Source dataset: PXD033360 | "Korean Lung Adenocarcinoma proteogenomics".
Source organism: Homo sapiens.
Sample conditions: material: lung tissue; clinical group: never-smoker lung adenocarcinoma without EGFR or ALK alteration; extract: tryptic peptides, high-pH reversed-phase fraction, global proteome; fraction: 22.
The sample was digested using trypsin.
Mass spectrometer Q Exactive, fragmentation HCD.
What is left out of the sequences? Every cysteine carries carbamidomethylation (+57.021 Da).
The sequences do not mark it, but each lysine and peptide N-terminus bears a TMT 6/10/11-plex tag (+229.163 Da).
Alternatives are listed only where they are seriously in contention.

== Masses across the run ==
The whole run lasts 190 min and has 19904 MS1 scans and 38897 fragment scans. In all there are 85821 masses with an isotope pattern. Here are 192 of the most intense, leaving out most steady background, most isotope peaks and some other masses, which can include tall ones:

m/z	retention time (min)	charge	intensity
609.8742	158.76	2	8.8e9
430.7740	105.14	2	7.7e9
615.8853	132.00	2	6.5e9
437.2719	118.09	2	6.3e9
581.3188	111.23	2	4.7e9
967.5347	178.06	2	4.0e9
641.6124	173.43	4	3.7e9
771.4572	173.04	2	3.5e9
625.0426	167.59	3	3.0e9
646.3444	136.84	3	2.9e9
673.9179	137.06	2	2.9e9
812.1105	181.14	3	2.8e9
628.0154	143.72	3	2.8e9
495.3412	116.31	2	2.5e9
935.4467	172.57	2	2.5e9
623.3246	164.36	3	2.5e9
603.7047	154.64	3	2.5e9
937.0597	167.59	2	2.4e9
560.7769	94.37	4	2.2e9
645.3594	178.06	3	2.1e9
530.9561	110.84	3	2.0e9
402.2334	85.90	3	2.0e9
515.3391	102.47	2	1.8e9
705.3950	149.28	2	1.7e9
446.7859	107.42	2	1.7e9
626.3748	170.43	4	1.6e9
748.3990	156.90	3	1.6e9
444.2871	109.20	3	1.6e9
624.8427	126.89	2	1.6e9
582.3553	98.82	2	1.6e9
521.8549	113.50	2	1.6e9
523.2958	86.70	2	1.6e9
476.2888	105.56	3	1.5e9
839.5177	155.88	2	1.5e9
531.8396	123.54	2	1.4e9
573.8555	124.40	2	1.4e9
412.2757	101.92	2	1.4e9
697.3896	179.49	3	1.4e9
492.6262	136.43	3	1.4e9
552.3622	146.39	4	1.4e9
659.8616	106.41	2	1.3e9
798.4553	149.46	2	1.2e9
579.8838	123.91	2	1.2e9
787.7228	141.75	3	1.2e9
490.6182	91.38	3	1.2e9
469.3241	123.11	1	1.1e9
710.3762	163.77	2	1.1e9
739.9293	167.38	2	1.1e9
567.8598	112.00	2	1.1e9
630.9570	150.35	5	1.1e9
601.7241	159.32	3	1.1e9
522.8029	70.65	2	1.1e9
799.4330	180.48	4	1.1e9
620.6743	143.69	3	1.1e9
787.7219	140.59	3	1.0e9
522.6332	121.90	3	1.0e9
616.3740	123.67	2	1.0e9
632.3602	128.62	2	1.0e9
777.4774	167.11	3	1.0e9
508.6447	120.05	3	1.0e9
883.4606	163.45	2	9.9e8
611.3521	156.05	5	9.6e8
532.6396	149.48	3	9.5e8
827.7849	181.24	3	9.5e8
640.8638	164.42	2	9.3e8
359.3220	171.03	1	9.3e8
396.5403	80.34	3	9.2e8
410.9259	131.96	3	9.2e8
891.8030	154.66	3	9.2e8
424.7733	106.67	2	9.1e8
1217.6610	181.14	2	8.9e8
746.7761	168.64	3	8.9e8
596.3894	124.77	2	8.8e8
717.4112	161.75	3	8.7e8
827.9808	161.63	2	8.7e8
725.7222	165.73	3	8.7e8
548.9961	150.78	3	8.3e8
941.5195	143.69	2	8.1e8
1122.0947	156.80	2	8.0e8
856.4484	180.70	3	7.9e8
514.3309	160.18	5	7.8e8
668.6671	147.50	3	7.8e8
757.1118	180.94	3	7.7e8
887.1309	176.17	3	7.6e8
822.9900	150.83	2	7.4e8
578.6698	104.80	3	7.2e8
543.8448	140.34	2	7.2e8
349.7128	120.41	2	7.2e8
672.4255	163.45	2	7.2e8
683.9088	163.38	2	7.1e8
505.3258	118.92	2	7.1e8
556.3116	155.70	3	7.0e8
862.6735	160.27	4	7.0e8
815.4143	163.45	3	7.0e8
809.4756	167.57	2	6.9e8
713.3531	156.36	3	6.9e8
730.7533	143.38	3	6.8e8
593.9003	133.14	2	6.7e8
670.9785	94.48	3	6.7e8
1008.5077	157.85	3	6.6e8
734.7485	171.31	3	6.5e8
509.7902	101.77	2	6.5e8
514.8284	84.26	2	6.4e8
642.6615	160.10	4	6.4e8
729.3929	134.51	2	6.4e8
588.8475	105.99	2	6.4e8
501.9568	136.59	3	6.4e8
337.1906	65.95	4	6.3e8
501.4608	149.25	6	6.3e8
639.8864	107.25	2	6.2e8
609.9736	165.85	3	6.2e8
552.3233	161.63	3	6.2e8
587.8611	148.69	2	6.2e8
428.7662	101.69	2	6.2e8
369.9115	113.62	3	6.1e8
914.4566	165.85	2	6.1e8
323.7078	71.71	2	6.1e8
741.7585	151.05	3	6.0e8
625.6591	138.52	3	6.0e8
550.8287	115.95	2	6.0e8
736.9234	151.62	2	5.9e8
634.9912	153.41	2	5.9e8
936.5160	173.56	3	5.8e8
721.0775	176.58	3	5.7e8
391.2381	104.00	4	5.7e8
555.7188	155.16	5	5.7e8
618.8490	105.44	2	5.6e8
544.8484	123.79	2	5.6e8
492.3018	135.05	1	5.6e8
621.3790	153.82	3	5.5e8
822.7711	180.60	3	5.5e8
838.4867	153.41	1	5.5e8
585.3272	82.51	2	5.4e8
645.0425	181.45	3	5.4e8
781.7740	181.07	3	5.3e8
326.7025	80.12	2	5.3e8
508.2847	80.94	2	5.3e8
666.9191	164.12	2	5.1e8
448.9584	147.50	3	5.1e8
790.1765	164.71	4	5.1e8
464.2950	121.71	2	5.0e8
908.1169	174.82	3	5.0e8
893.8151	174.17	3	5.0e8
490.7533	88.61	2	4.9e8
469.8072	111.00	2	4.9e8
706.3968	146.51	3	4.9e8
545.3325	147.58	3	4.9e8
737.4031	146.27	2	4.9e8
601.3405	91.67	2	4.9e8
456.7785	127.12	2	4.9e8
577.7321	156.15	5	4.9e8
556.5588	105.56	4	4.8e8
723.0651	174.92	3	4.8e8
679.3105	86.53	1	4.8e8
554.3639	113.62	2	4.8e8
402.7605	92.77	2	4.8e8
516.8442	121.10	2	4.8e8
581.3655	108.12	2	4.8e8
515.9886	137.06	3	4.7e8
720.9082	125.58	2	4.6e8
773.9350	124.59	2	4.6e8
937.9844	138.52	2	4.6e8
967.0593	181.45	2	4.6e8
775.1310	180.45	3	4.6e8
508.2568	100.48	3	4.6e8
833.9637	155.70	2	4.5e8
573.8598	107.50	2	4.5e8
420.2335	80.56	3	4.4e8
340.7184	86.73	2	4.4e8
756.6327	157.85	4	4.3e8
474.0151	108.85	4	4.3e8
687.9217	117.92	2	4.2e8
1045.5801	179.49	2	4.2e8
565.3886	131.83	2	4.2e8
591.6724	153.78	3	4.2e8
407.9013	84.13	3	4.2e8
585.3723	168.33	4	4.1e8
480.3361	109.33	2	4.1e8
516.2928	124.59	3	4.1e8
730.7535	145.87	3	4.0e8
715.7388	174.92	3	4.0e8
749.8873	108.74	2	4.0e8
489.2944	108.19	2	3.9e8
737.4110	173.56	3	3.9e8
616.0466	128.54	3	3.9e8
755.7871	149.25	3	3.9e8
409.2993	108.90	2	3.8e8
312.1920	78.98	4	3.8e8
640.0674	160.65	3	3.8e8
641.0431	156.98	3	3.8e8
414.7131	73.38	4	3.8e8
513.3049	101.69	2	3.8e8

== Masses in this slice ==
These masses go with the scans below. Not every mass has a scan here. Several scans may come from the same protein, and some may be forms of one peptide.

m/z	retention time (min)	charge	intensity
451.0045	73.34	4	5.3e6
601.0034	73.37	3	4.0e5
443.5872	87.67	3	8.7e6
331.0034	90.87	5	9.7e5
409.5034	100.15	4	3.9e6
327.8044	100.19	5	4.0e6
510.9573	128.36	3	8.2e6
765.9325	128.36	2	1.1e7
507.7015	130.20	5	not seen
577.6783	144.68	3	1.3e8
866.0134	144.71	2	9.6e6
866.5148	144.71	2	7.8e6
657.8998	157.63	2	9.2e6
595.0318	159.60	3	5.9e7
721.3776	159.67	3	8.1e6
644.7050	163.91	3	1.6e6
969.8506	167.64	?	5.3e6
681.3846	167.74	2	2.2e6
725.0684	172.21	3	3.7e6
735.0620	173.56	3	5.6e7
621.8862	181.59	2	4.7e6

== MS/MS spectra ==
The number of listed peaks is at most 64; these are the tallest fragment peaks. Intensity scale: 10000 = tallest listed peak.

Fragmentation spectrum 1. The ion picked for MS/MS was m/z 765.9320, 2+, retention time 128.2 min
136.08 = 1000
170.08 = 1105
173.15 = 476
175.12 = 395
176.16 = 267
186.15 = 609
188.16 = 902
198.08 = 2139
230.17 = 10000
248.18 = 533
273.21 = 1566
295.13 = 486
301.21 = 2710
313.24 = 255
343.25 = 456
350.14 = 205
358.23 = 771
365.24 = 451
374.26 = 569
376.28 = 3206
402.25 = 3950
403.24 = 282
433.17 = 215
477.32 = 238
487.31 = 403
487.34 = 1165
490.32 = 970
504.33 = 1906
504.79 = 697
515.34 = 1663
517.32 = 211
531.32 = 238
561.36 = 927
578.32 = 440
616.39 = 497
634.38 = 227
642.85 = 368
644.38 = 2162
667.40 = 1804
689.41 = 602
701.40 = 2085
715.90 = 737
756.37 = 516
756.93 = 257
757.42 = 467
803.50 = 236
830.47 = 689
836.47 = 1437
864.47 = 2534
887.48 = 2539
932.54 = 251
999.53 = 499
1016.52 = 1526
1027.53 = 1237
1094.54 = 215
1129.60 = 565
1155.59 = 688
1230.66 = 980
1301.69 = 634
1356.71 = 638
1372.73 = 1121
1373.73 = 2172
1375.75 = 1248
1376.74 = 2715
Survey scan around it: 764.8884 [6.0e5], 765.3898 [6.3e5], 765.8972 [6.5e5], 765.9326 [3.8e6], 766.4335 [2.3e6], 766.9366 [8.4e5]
Peptide call: ATIEGYYQK
Confidence: firm
Peak labels: 136.08 (immonium Y), 230.17 (tag ion), 273.21 (a1), 301.21 (b1), 350.14 (internal EGY), 374.26 (a2), 376.28 (y1), 402.25 (b2), 487.31 (y2-NH3), 487.34 (a3), 504.33 (y2), 515.34 (b3), 616.39 (a4), 644.38 (b4), 667.40 (y3), 701.40 (b5), 756.93 (precursor-H2O 2+), 757.42 (precursor-NH3 2+), 830.47 (y4), 836.47 (a6), 864.47 (b6), 887.48 (y5), 1016.52 (y6), 1027.53 (b7), 1129.60 (y7), 1155.59 (b8), 1230.66 (y8)

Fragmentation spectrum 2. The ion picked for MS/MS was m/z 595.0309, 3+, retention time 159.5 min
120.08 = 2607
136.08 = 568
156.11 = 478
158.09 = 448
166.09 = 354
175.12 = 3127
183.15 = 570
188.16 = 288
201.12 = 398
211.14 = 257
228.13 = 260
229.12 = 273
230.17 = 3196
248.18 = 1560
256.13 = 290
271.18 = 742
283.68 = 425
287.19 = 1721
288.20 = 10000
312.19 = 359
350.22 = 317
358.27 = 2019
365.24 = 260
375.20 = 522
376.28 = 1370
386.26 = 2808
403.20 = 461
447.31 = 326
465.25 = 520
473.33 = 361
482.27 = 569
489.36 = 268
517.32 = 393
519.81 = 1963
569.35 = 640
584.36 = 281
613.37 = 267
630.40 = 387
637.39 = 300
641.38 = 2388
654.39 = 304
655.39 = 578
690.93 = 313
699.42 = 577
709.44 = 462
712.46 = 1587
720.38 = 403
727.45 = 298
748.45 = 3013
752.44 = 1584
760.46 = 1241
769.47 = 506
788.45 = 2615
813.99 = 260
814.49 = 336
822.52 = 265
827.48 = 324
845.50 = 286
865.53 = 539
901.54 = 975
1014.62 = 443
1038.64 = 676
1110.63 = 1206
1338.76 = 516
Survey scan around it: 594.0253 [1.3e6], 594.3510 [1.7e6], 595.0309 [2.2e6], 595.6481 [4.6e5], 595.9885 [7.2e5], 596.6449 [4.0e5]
Peptide call: GVPTGFILPIRDIR
Confidence: firm
Peak labels: 120.08 (immonium F), 158.09 (y1-NH3), 175.12 (y1), 183.15 (internal LP-CO), 201.12 (internal DI-CO), 211.14 (internal LP), 229.12 (internal DI), 230.17 (tag ion), 256.13 (internal PTG), 271.18 (y2-NH3), 287.19 (b1), 288.20 (y2), 358.27 (a2), 386.26 (b2), 403.20 (internal PTGF), 482.27 (internal PIRD), 584.36 (b4), 641.38 (b5), 655.39 (y5-NH3), 690.93 (b11 2+), 699.42 (y12 2+), 748.45 (b12 2+), 752.44 (y6-NH3), 760.46 (a6), 769.47 (y6), 788.45 (b6), 865.53 (y7-NH3), 901.54 (b7), 1014.62 (b8)

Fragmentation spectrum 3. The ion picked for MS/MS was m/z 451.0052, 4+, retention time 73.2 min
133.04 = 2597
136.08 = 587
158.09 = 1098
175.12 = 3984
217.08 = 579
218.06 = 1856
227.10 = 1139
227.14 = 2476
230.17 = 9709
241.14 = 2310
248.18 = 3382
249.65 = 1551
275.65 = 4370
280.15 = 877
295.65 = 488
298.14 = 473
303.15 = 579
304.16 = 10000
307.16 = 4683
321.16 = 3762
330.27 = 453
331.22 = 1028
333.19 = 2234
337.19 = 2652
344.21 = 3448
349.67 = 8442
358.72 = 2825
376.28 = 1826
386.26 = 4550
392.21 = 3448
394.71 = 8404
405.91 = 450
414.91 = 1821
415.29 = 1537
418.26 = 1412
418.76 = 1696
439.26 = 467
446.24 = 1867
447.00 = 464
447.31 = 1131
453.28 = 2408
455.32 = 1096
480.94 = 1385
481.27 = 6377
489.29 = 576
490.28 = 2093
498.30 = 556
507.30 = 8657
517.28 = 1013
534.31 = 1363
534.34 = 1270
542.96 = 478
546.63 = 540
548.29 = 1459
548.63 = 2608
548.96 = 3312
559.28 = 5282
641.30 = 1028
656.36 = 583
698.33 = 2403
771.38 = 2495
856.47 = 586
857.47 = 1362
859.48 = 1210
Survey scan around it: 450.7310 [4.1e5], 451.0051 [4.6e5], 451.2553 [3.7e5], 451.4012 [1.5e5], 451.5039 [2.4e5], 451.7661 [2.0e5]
Peptide call: ESARDPKPEASR
Confidence: firm
Peak labels: 158.09 (y1-NH3), 175.12 (y1), 230.17 (tag ion), 280.15 (y5 2+), 298.14 (internal PEA), 331.22 (a1), 333.19 (y3), 337.19 (b4 2+), 394.71 (b5 2+), 414.91 (b7 3+), 446.24 (b2), 489.29 (a3), 490.28 (b9 3+), 498.30 (y7-H2O 2+), 507.30 (y7 2+), 517.28 (b3), 559.28 (y5), 656.36 (b4-NH3), 771.38 (b5-NH3)

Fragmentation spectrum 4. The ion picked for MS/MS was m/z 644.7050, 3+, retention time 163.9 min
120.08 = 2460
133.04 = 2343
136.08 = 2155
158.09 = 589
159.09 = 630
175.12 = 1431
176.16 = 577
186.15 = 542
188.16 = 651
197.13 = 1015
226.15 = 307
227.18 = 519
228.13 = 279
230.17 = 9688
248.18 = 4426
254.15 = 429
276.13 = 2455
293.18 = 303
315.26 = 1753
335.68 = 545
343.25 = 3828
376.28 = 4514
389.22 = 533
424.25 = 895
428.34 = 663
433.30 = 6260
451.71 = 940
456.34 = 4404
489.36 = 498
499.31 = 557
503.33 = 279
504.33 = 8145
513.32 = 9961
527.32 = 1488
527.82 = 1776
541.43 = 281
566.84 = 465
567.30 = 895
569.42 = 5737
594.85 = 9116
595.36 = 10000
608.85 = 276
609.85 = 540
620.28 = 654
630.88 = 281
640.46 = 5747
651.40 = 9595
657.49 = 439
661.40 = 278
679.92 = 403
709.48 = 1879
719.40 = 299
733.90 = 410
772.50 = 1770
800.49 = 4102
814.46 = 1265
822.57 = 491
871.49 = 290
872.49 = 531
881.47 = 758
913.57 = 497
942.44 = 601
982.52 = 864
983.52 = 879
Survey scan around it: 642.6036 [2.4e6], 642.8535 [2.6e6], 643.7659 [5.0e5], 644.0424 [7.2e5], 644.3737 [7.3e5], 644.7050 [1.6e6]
Peptide call: LILACIM[+15.9949]GYFAGK selected as M+1
Confidence: firm
Peak labels: 120.08 (immonium F), 133.04 (immonium C(cam)), 136.08 (immonium Y), 227.18 (internal IL), 230.17 (tag ion), 276.13 (internal FAG), 315.26 (a1), 343.25 (b1), 376.28 (y1), 428.34 (a2), 433.30 (y2), 456.34 (b2), 504.33 (y3), 541.43 (a3), 569.42 (b3), 640.46 (b4), 651.40 (y4), 772.50 (a5), 800.49 (b5), 814.46 (y5), 871.49 (y6), 872.49 (y6 13C), 913.57 (b6)

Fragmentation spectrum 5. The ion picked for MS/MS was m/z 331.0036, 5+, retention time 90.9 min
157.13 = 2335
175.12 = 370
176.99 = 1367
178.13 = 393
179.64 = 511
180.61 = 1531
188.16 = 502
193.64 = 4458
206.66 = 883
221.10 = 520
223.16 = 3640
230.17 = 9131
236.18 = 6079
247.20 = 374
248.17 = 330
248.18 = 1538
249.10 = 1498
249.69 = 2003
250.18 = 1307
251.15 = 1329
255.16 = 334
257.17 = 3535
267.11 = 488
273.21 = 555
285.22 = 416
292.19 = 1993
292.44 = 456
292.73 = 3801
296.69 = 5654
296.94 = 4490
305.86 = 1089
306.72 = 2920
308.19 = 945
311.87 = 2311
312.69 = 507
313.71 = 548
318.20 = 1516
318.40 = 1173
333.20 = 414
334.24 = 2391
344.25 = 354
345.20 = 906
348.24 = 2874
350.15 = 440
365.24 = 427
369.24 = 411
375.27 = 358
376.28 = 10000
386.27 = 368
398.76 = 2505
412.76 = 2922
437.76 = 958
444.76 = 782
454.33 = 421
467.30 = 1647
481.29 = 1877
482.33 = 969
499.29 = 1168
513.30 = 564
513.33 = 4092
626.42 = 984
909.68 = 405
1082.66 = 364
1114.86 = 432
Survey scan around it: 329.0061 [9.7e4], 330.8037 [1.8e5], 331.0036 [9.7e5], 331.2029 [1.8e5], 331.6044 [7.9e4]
Peptide call: RILM[+15.9949]EHIHK
Confidence: firm
Peak labels: 193.64 (b1 2+), 230.17 (tag ion), 250.18 (b2 2+), 255.16 (y4 3+), 257.17 (y2 2+), 306.72 (b3 2+), 313.71 (y3 2+), 318.20 (precursor-CH4SO 5+), 318.40 (precursor-CH4SO 5+ 13C), 376.28 (y1), 386.27 (b1), 437.76 (y5-H2O 2+), 444.76 (b5 2+), 482.33 (b2-NH3), 513.30 (b6 2+), 513.33 (y2), 626.42 (y3)

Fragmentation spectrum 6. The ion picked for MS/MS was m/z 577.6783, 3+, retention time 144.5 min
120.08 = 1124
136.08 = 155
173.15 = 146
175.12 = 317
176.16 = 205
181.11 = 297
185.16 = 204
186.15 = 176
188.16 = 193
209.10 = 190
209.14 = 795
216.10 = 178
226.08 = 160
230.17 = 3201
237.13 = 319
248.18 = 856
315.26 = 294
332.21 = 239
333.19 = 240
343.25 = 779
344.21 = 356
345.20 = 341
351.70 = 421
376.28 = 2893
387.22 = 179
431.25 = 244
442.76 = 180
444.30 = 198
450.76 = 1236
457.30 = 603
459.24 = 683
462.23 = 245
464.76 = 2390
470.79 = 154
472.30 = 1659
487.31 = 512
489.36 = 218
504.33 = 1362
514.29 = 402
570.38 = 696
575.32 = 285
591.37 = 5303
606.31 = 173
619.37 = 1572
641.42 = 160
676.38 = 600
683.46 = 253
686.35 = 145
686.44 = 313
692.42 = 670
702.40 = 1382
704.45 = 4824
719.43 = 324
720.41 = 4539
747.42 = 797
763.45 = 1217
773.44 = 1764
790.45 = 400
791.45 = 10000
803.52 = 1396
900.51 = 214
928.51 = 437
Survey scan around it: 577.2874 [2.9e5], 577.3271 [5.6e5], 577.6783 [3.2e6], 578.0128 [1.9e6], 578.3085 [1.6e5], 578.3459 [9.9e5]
Peptide call: LEFTAHVLSQK
Confidence: firm
Peak labels: 120.08 (immonium F), 181.11 (internal AH-CO), 209.10 (internal AH), 209.14 (internal HV-CO), 216.10 (internal SQ), 230.17 (tag ion), 237.13 (internal HV), 315.26 (a1), 343.25 (b1), 344.21 (y4-NH3 2+), 376.28 (y1), 444.30 (a2), 464.76 (b6 2+), 470.79 (y6 2+), 472.30 (b2), 487.31 (y2-NH3), 504.33 (y2), 514.29 (b7 2+), 591.37 (y3), 619.37 (b3), 686.44 (y4-H2O), 692.42 (a4), 702.40 (b4-H2O), 704.45 (y4), 720.41 (b4), 763.45 (a5), 773.44 (b5-H2O), 791.45 (b5), 803.52 (y5), 900.51 (a6), 928.51 (b6)
Likely co-fragmented peptide: NILLTNEQLESAR/3 at m/z 577.33, with 175.12 (y1), 333.19 (y3), 457.30 (b2), 462.23 (y4), 570.38 (b3), 575.32 (y5), 683.46 (b4)

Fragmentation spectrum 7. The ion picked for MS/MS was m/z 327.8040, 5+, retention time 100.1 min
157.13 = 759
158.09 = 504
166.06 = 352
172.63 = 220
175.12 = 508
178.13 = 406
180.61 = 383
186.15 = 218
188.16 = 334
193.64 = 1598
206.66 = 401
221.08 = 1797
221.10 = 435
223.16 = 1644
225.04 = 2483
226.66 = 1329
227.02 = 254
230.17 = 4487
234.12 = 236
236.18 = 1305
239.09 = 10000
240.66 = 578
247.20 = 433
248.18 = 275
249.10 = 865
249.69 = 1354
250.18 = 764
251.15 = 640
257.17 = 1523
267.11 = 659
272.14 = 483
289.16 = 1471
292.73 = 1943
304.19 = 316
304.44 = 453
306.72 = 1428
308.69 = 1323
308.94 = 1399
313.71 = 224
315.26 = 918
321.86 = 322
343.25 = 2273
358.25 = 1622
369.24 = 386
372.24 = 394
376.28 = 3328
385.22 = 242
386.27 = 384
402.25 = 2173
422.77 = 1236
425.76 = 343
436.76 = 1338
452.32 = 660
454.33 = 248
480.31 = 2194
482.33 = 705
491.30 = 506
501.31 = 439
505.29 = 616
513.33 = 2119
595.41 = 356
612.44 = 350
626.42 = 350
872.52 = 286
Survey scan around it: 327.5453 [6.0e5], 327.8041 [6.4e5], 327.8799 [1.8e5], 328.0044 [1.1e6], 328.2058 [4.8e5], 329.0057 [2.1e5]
Compared with scan 5, the neutral mass is about 16.00 Da lighter. The peaks in common include scan 5's b1 2+, b2 2+, b3 2+, y1, y2, y2 2+, y3 and y3 2+. Shifted by that mass, divided by the ion's charge: scan 5's b5 2+ to 436.76, b6 2+ to 505.29.
Peptide call: RILMEHIHK
Confidence: firm
Peak labels: 193.64 (b1 2+), 230.17 (tag ion), 250.18 (b2 2+), 257.17 (y2 2+), 306.72 (b3 2+), 313.71 (y3 2+), 372.24 (b4 2+), 376.28 (y1), 386.27 (b1), 436.76 (b5 2+), 482.33 (b2-NH3), 505.29 (b6 2+), 513.33 (y2), 595.41 (b3-NH3), 612.44 (b3), 626.42 (y3), 872.52 (b5)

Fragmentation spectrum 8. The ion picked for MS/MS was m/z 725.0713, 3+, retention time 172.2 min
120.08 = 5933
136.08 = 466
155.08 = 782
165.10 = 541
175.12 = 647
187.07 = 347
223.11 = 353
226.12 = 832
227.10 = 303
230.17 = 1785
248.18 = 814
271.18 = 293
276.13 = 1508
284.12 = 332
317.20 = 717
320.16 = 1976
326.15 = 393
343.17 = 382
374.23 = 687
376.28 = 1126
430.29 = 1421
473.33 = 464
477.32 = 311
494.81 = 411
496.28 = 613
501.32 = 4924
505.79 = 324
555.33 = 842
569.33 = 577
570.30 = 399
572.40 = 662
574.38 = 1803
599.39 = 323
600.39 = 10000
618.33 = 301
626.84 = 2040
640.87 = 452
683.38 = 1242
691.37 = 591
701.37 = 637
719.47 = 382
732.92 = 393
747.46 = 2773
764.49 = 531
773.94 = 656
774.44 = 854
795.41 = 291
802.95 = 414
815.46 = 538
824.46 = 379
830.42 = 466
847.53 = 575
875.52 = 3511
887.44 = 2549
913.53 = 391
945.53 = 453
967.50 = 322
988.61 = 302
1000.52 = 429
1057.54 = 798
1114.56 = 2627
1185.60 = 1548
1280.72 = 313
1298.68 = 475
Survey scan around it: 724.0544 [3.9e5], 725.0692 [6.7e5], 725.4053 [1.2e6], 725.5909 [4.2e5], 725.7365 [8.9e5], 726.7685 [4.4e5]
Peptide call: SLAVFQLAGGIGERPQPGF
Confidence: firm
Peak labels: 120.08 (immonium F), 155.08 (internal PG), 187.07 (internal GE), 223.11 (y2), 226.12 (internal PQ), 230.17 (tag ion), 276.13 (internal FQ), 317.20 (b1), 320.16 (y3), 343.17 (internal GER), 430.29 (b2), 473.33 (a3), 501.32 (b3), 572.40 (a4), 600.39 (b4), 701.37 (y6), 719.47 (a5), 747.46 (b5), 830.42 (y7), 847.53 (a6), 875.52 (b6), 887.44 (y8), 988.61 (b7), 1000.52 (y9), 1057.54 (y10), 1114.56 (y11), 1185.60 (y12), 1298.68 (y13)

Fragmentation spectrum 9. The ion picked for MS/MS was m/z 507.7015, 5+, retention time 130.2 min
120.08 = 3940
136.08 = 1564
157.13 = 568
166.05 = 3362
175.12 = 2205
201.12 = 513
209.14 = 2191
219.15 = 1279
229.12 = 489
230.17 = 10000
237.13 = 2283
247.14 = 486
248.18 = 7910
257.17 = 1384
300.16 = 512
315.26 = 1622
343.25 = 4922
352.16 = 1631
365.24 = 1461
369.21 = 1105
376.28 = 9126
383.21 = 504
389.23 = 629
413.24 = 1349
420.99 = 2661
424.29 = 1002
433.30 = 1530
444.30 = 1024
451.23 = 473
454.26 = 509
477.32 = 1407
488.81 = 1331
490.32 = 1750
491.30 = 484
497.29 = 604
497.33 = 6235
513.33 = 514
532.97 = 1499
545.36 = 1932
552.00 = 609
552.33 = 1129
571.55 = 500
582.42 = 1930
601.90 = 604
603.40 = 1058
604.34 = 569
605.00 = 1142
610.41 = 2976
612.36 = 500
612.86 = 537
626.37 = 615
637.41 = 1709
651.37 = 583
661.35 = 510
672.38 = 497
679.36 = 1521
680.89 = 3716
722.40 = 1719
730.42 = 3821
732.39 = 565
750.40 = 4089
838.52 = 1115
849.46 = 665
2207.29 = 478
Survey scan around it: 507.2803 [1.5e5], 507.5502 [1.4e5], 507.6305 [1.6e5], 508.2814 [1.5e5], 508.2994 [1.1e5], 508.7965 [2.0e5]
Peptide call: LPGLIDVHVHLREPGGTHK selected as M+1
Confidence: firm
Peak labels: 230.17 (tag ion), 257.17 (y2 2+), 315.26 (a1), 343.25 (b1), 352.16 (internal DVH), 376.28 (y1), 413.24 (y6 2+), 451.23 (internal DVHV), 454.26 (y10 3+), 497.33 (b3), 513.33 (y2), 532.97 (y12 3+), 582.42 (a4), 604.34 (y14 3+), 610.41 (b4), 612.36 (y9 2+), 612.86 (y9 2+ 13C), 680.89 (y10 2+), 730.42 (y11 2+), 838.52 (b6)

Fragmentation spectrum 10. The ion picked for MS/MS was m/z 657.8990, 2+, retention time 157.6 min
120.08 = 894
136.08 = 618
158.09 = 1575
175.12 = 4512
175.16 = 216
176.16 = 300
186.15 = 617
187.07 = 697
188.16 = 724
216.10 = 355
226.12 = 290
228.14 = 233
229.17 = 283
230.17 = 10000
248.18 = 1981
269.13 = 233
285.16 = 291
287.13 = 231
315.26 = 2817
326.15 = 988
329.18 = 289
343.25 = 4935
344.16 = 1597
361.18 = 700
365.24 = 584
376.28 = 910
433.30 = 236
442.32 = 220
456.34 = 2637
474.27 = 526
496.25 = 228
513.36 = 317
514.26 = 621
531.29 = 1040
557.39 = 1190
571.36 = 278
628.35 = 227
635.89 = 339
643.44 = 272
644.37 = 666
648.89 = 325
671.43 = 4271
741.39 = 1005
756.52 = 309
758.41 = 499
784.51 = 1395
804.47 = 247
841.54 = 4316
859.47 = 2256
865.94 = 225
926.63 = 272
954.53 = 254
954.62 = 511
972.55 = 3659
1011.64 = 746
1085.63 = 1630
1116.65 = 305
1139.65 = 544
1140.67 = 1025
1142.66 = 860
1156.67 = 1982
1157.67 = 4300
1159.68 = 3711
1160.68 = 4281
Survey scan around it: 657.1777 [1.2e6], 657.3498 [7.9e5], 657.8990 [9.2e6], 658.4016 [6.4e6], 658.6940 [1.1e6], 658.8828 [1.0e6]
Peptide call: LLTNLGLGER
Confidence: firm
Peak labels: 158.09 (y1-NH3), 175.12 (y1), 187.07 (internal GE), 216.10 (internal TN), 228.14 (internal NL), 230.17 (tag ion), 285.16 (internal NLG), 287.13 (y2-NH3), 315.26 (a1), 329.18 (internal LTN), 343.25 (b1), 344.16 (y3-NH3), 361.18 (y3), 456.34 (b2), 474.27 (y4), 514.26 (y5-NH3), 531.29 (y5), 557.39 (b3), 643.44 (a4), 644.37 (y6), 648.89 (precursor-H2O 2+), 671.43 (b4), 741.39 (y7-NH3), 756.52 (a5), 758.41 (y7), 784.51 (b5), 841.54 (b6), 859.47 (y8), 926.63 (a7), 954.53 (y9-H2O), 954.62 (b7), 972.55 (y9), 1011.64 (b8)

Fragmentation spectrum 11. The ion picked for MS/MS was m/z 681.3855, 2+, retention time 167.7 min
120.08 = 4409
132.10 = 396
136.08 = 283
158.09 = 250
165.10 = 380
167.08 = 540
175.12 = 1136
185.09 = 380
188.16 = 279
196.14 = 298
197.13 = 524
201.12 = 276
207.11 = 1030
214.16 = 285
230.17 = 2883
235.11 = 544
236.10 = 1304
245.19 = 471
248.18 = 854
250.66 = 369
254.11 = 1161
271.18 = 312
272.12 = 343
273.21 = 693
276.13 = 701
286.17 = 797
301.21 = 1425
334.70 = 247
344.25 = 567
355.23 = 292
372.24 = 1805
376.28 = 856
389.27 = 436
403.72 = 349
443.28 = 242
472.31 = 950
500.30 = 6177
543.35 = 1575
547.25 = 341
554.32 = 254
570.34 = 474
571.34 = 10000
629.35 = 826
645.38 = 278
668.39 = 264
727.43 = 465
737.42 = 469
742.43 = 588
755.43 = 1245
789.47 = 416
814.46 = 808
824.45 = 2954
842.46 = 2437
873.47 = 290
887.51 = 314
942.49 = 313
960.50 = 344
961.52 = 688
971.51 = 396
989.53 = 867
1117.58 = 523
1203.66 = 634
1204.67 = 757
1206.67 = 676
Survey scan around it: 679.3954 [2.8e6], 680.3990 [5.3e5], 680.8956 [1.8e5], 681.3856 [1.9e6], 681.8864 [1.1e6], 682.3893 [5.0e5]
Peptide call: AAQAPSSFQLL
Confidence: firm
Peak labels: 120.08 (immonium F), 132.10 (y1), 167.08 (internal PS-H2O), 185.09 (internal PS), 207.11 (internal SF-CO), 230.17 (tag ion), 235.11 (internal SF), 245.19 (y2), 254.11 (internal PSS-H2O), 272.12 (internal PSS), 273.21 (a1), 276.13 (internal FQ), 301.21 (b1), 344.25 (a2), 355.23 (y3-H2O), 372.24 (b2), 472.31 (a3), 500.30 (b3), 543.35 (a4), 547.25 (internal PSSFQ), 554.32 (b4-NH3), 571.34 (b4), 668.39 (b5), 727.43 (a6), 737.42 (b6-H2O), 755.43 (b6), 814.46 (a7), 824.45 (b7-H2O), 842.46 (b7), 971.51 (b8-H2O), 989.53 (b8), 1117.58 (b9)

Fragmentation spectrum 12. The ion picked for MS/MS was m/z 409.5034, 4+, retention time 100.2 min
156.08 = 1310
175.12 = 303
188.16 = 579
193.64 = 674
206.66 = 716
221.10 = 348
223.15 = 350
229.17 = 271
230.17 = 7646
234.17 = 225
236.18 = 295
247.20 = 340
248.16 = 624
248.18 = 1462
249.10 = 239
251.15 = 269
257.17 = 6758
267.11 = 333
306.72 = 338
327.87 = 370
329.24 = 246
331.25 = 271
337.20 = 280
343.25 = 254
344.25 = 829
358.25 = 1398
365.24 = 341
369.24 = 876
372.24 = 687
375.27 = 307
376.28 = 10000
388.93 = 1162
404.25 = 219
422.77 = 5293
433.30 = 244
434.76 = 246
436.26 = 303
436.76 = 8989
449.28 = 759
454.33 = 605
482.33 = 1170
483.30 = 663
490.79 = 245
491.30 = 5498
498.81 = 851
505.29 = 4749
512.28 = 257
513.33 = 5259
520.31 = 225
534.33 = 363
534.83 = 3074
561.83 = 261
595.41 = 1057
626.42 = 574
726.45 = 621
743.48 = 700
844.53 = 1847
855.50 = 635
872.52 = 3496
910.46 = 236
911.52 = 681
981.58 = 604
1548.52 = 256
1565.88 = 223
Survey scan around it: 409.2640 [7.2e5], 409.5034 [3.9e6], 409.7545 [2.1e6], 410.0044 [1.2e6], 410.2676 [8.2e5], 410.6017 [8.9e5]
Same neutral mass as scan 7, in a different charge state and at about the same time. Shared peaks include scan 7's b4 2+, b5, b5 2+, b6 2+, y1, y2, y2 2+ and y3.
Peptide call: RILMEHIHK
Confidence: firm
Peak labels: 193.64 (b1 2+), 223.15 (internal HI-CO), 230.17 (tag ion), 249.10 (internal EH-H2O), 251.15 (internal HI), 257.17 (y2 2+), 267.11 (internal EH), 306.72 (b3 2+), 337.20 (b6 3+), 372.24 (b4 2+), 376.28 (y1), 436.76 (b5 2+), 482.33 (b2-NH3), 505.29 (b6 2+), 512.28 (y6 2+), 513.33 (y2), 561.83 (b7 2+), 595.41 (b3-NH3), 626.42 (y3), 726.45 (b4-NH3), 743.48 (b4), 844.53 (a5), 855.50 (b5-NH3), 872.52 (b5)

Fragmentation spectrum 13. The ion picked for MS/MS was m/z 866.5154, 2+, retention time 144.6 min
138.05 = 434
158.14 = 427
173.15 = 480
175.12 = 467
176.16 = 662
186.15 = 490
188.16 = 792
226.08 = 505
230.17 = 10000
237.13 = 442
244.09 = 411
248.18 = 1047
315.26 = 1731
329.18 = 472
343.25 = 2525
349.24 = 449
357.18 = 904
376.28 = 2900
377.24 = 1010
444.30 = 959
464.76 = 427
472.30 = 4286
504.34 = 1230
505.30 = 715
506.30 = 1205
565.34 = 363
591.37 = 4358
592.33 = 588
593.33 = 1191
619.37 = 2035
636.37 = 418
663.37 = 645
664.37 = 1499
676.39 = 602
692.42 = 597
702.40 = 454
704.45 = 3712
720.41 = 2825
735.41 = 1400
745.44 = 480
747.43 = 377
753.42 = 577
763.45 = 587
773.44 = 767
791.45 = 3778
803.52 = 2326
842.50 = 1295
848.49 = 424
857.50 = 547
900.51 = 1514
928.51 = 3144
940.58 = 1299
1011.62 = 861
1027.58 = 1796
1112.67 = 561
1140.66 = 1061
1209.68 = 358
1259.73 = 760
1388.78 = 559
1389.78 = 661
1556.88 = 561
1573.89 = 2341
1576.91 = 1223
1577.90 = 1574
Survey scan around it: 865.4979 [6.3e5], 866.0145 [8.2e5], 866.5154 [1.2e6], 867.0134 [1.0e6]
Peptide call: LEFTAHVLSQK selected as M+1
Confidence: firm
Peak labels: 230.17 (tag ion), 237.13 (internal HV), 315.26 (a1), 329.18 (internal LSQ), 343.25 (b1), 376.28 (y1), 444.30 (a2), 464.76 (b6 2+), 472.30 (b2), 504.34 (y2), 591.37 (y3), 619.37 (b3), 692.42 (a4), 702.40 (b4-H2O), 704.45 (y4), 720.41 (b4), 763.45 (a5), 773.44 (b5-H2O), 791.45 (b5), 803.52 (y5), 857.50 (precursor-NH3 2+), 900.51 (a6), 928.51 (b6), 940.58 (y6), 1011.62 (y7), 1027.58 (b7), 1112.67 (y8), 1140.66 (b8), 1209.68 (b9-H2O), 1259.73 (y9), 1388.78 (y10), 1389.78 (y10 13C)

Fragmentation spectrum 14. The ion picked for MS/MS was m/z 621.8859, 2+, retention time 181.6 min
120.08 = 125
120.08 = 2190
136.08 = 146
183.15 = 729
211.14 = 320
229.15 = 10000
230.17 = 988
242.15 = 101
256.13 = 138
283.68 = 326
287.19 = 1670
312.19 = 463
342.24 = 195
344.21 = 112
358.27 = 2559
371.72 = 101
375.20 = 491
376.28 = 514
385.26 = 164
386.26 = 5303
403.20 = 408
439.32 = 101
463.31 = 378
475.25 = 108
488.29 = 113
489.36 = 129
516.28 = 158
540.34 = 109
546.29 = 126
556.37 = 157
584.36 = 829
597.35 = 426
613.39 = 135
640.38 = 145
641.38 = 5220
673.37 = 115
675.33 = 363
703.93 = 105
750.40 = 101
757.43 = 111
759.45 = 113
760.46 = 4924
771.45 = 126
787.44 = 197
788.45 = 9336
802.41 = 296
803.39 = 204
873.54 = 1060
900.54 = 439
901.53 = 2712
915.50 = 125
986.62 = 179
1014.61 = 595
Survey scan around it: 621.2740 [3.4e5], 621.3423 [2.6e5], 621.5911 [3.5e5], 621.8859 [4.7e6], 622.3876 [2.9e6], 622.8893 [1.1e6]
Against scan 2, the neutral mass is about 540.31 Da lighter. The peaks in common include scan 2's b1, b2, b4, b5, b6, b7 and b8. Moved by the same mass: that scan's y6 to 229.15 (y2 here).
Peptide call: GVPTGFILPI
Confidence: firm
Peak labels: 120.08 (immonium F), 211.14 (y2-H2O), 229.15 (y2), 230.17 (tag ion), 256.13 (internal PTG), 287.19 (b1), 342.24 (y3), 358.27 (a2), 386.26 (b2), 403.20 (internal PTGF), 516.28 (internal PTGFI), 556.37 (a4), 584.36 (b4), 613.39 (a5), 641.38 (b5), 760.46 (y7), 788.45 (b6), 873.54 (a7), 901.53 (b7), 986.62 (a8), 1014.61 (b8)

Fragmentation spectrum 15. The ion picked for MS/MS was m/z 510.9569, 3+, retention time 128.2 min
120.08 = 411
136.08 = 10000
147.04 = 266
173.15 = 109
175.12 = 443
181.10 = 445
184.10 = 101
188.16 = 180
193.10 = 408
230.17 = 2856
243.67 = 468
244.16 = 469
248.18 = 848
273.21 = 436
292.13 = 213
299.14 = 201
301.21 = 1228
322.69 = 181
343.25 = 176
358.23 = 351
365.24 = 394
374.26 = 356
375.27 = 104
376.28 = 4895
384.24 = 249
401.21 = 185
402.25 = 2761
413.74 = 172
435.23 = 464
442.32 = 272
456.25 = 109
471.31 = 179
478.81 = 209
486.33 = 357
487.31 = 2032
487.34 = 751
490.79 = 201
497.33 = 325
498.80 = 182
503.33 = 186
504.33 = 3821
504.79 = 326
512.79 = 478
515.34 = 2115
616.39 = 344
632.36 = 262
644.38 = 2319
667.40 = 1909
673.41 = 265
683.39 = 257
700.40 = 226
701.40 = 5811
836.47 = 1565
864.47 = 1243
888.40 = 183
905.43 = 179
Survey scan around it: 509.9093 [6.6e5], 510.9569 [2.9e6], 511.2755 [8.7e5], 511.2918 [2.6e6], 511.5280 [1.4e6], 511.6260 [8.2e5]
The same neutral mass as scan 1, at another charge and at about the same time. The peaks in common include that scan's b2, b3, b4, b5, b6, y1, y2 and y3.
Peptide call: ATIEGYYQK
Confidence: firm
Peak labels: 136.08 (immonium Y), 230.17 (tag ion), 244.16 (y2-NH3 2+), 273.21 (a1), 292.13 (internal YQ), 301.21 (b1), 374.26 (a2), 376.28 (y1), 384.24 (b2-H2O), 402.25 (b2), 486.33 (y2-H2O), 487.31 (y2-NH3), 487.34 (a3), 497.33 (b3-H2O), 504.33 (y2), 515.34 (b3), 616.39 (a4), 644.38 (b4), 667.40 (y3), 673.41 (a5), 683.39 (b5-H2O), 701.40 (b5), 836.47 (a6), 864.47 (b6)

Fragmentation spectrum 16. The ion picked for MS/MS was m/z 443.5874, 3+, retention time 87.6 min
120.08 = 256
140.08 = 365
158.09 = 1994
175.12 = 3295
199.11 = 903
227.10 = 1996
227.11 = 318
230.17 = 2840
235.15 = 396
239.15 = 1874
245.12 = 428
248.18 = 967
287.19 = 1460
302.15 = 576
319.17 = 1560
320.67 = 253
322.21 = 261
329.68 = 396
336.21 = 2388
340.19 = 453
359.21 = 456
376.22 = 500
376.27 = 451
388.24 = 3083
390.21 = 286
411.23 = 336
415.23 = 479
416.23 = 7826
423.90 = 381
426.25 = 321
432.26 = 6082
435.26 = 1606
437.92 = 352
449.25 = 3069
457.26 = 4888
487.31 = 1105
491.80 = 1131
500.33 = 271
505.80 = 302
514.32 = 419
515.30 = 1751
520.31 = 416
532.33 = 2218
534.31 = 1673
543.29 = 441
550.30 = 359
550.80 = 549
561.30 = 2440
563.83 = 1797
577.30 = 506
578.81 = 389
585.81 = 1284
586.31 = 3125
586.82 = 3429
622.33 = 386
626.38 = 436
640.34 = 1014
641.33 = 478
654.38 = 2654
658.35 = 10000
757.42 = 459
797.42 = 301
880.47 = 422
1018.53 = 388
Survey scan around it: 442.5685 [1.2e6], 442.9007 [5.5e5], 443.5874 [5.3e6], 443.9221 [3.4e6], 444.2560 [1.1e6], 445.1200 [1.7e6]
Peptide call: GEVRPELGSR
Confidence: firm
Peak labels: 158.09 (y1-NH3), 175.12 (y1), 199.11 (internal PE-CO), 227.10 (internal PE), 230.17 (tag ion), 245.12 (y2-NH3), 287.19 (b1), 302.15 (y3-NH3), 319.17 (y3), 320.67 (y6-H2O 2+), 329.68 (y6 2+), 336.21 (b4 2+), 340.19 (internal PEL), 376.22 (b5-NH3 2+), 388.24 (a2), 415.23 (y4-NH3), 416.23 (b2), 432.26 (y4), 449.25 (b6 2+), 457.26 (y8 2+), 487.31 (a3), 505.80 (b7 2+), 515.30 (b3), 534.31 (b8 2+), 543.29 (y5-H2O), 561.30 (y5), 640.34 (y6-H2O), 641.33 (y6-NH3), 654.38 (b4-NH3), 658.35 (y6), 797.42 (y7-NH3), 880.47 (b6-NH3)

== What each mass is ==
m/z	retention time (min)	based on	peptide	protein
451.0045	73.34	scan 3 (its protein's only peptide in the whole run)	ESARDPKPEASR	DIDO1 (rests on one peptide)
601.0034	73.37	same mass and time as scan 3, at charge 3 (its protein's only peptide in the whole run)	ESARDPKPEASR	DIDO1 (rests on one peptide)
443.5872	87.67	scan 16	GEVRPELGSR	CAD
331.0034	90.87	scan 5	RILM[+15.9949]EHIHK	RPL19
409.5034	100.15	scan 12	RILMEHIHK	RPL19
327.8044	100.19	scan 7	RILMEHIHK	RPL19
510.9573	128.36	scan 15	ATIEGYYQK	PGM3
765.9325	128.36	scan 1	ATIEGYYQK	PGM3
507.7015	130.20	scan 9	LPGLIDVHVHLREPGGTHK selected as M+1	CAD
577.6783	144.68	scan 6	LEFTAHVLSQK	OLFM4
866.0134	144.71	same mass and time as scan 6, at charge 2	LEFTAHVLSQK	OLFM4
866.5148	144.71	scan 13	LEFTAHVLSQK selected as M+1	OLFM4
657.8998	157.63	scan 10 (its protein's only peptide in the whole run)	LLTNLGLGER	SLC39A10 (rests on one peptide)
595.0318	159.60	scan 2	GVPTGFILPIRDIR	MTHFD1
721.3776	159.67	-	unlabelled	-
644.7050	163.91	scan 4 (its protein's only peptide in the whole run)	LILACIM[+15.9949]GYFAGK selected as M+1	OCIAD1 (rests on one peptide)
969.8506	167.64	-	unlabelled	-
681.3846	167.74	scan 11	AAQAPSSFQLL	MTHFD1
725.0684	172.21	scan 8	SLAVFQLAGGIGERPQPGF	PGM3
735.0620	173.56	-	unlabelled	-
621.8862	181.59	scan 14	GVPTGFILPI	MTHFD1

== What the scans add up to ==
- Scans 1, 8 and 15: 2 peptides of Phosphoacetylglucosamine mutase (PGM3, O95394). These scans cover residues 178-186 and 524-542 of its 542 residues.
- Scans 2, 11 and 14: 3 peptides of C-1-tetrahydrofolate synthase, cytoplasmic (MTHFD1, P11586). These scans cover residues 805-815 and 879-892 of its 935 residues.
- Scans 9 and 16: 2 peptides of Multifunctional protein CAD (CAD, P27708). These scans cover residues 1464-1482 and 1658-1667 of its 2225 residues.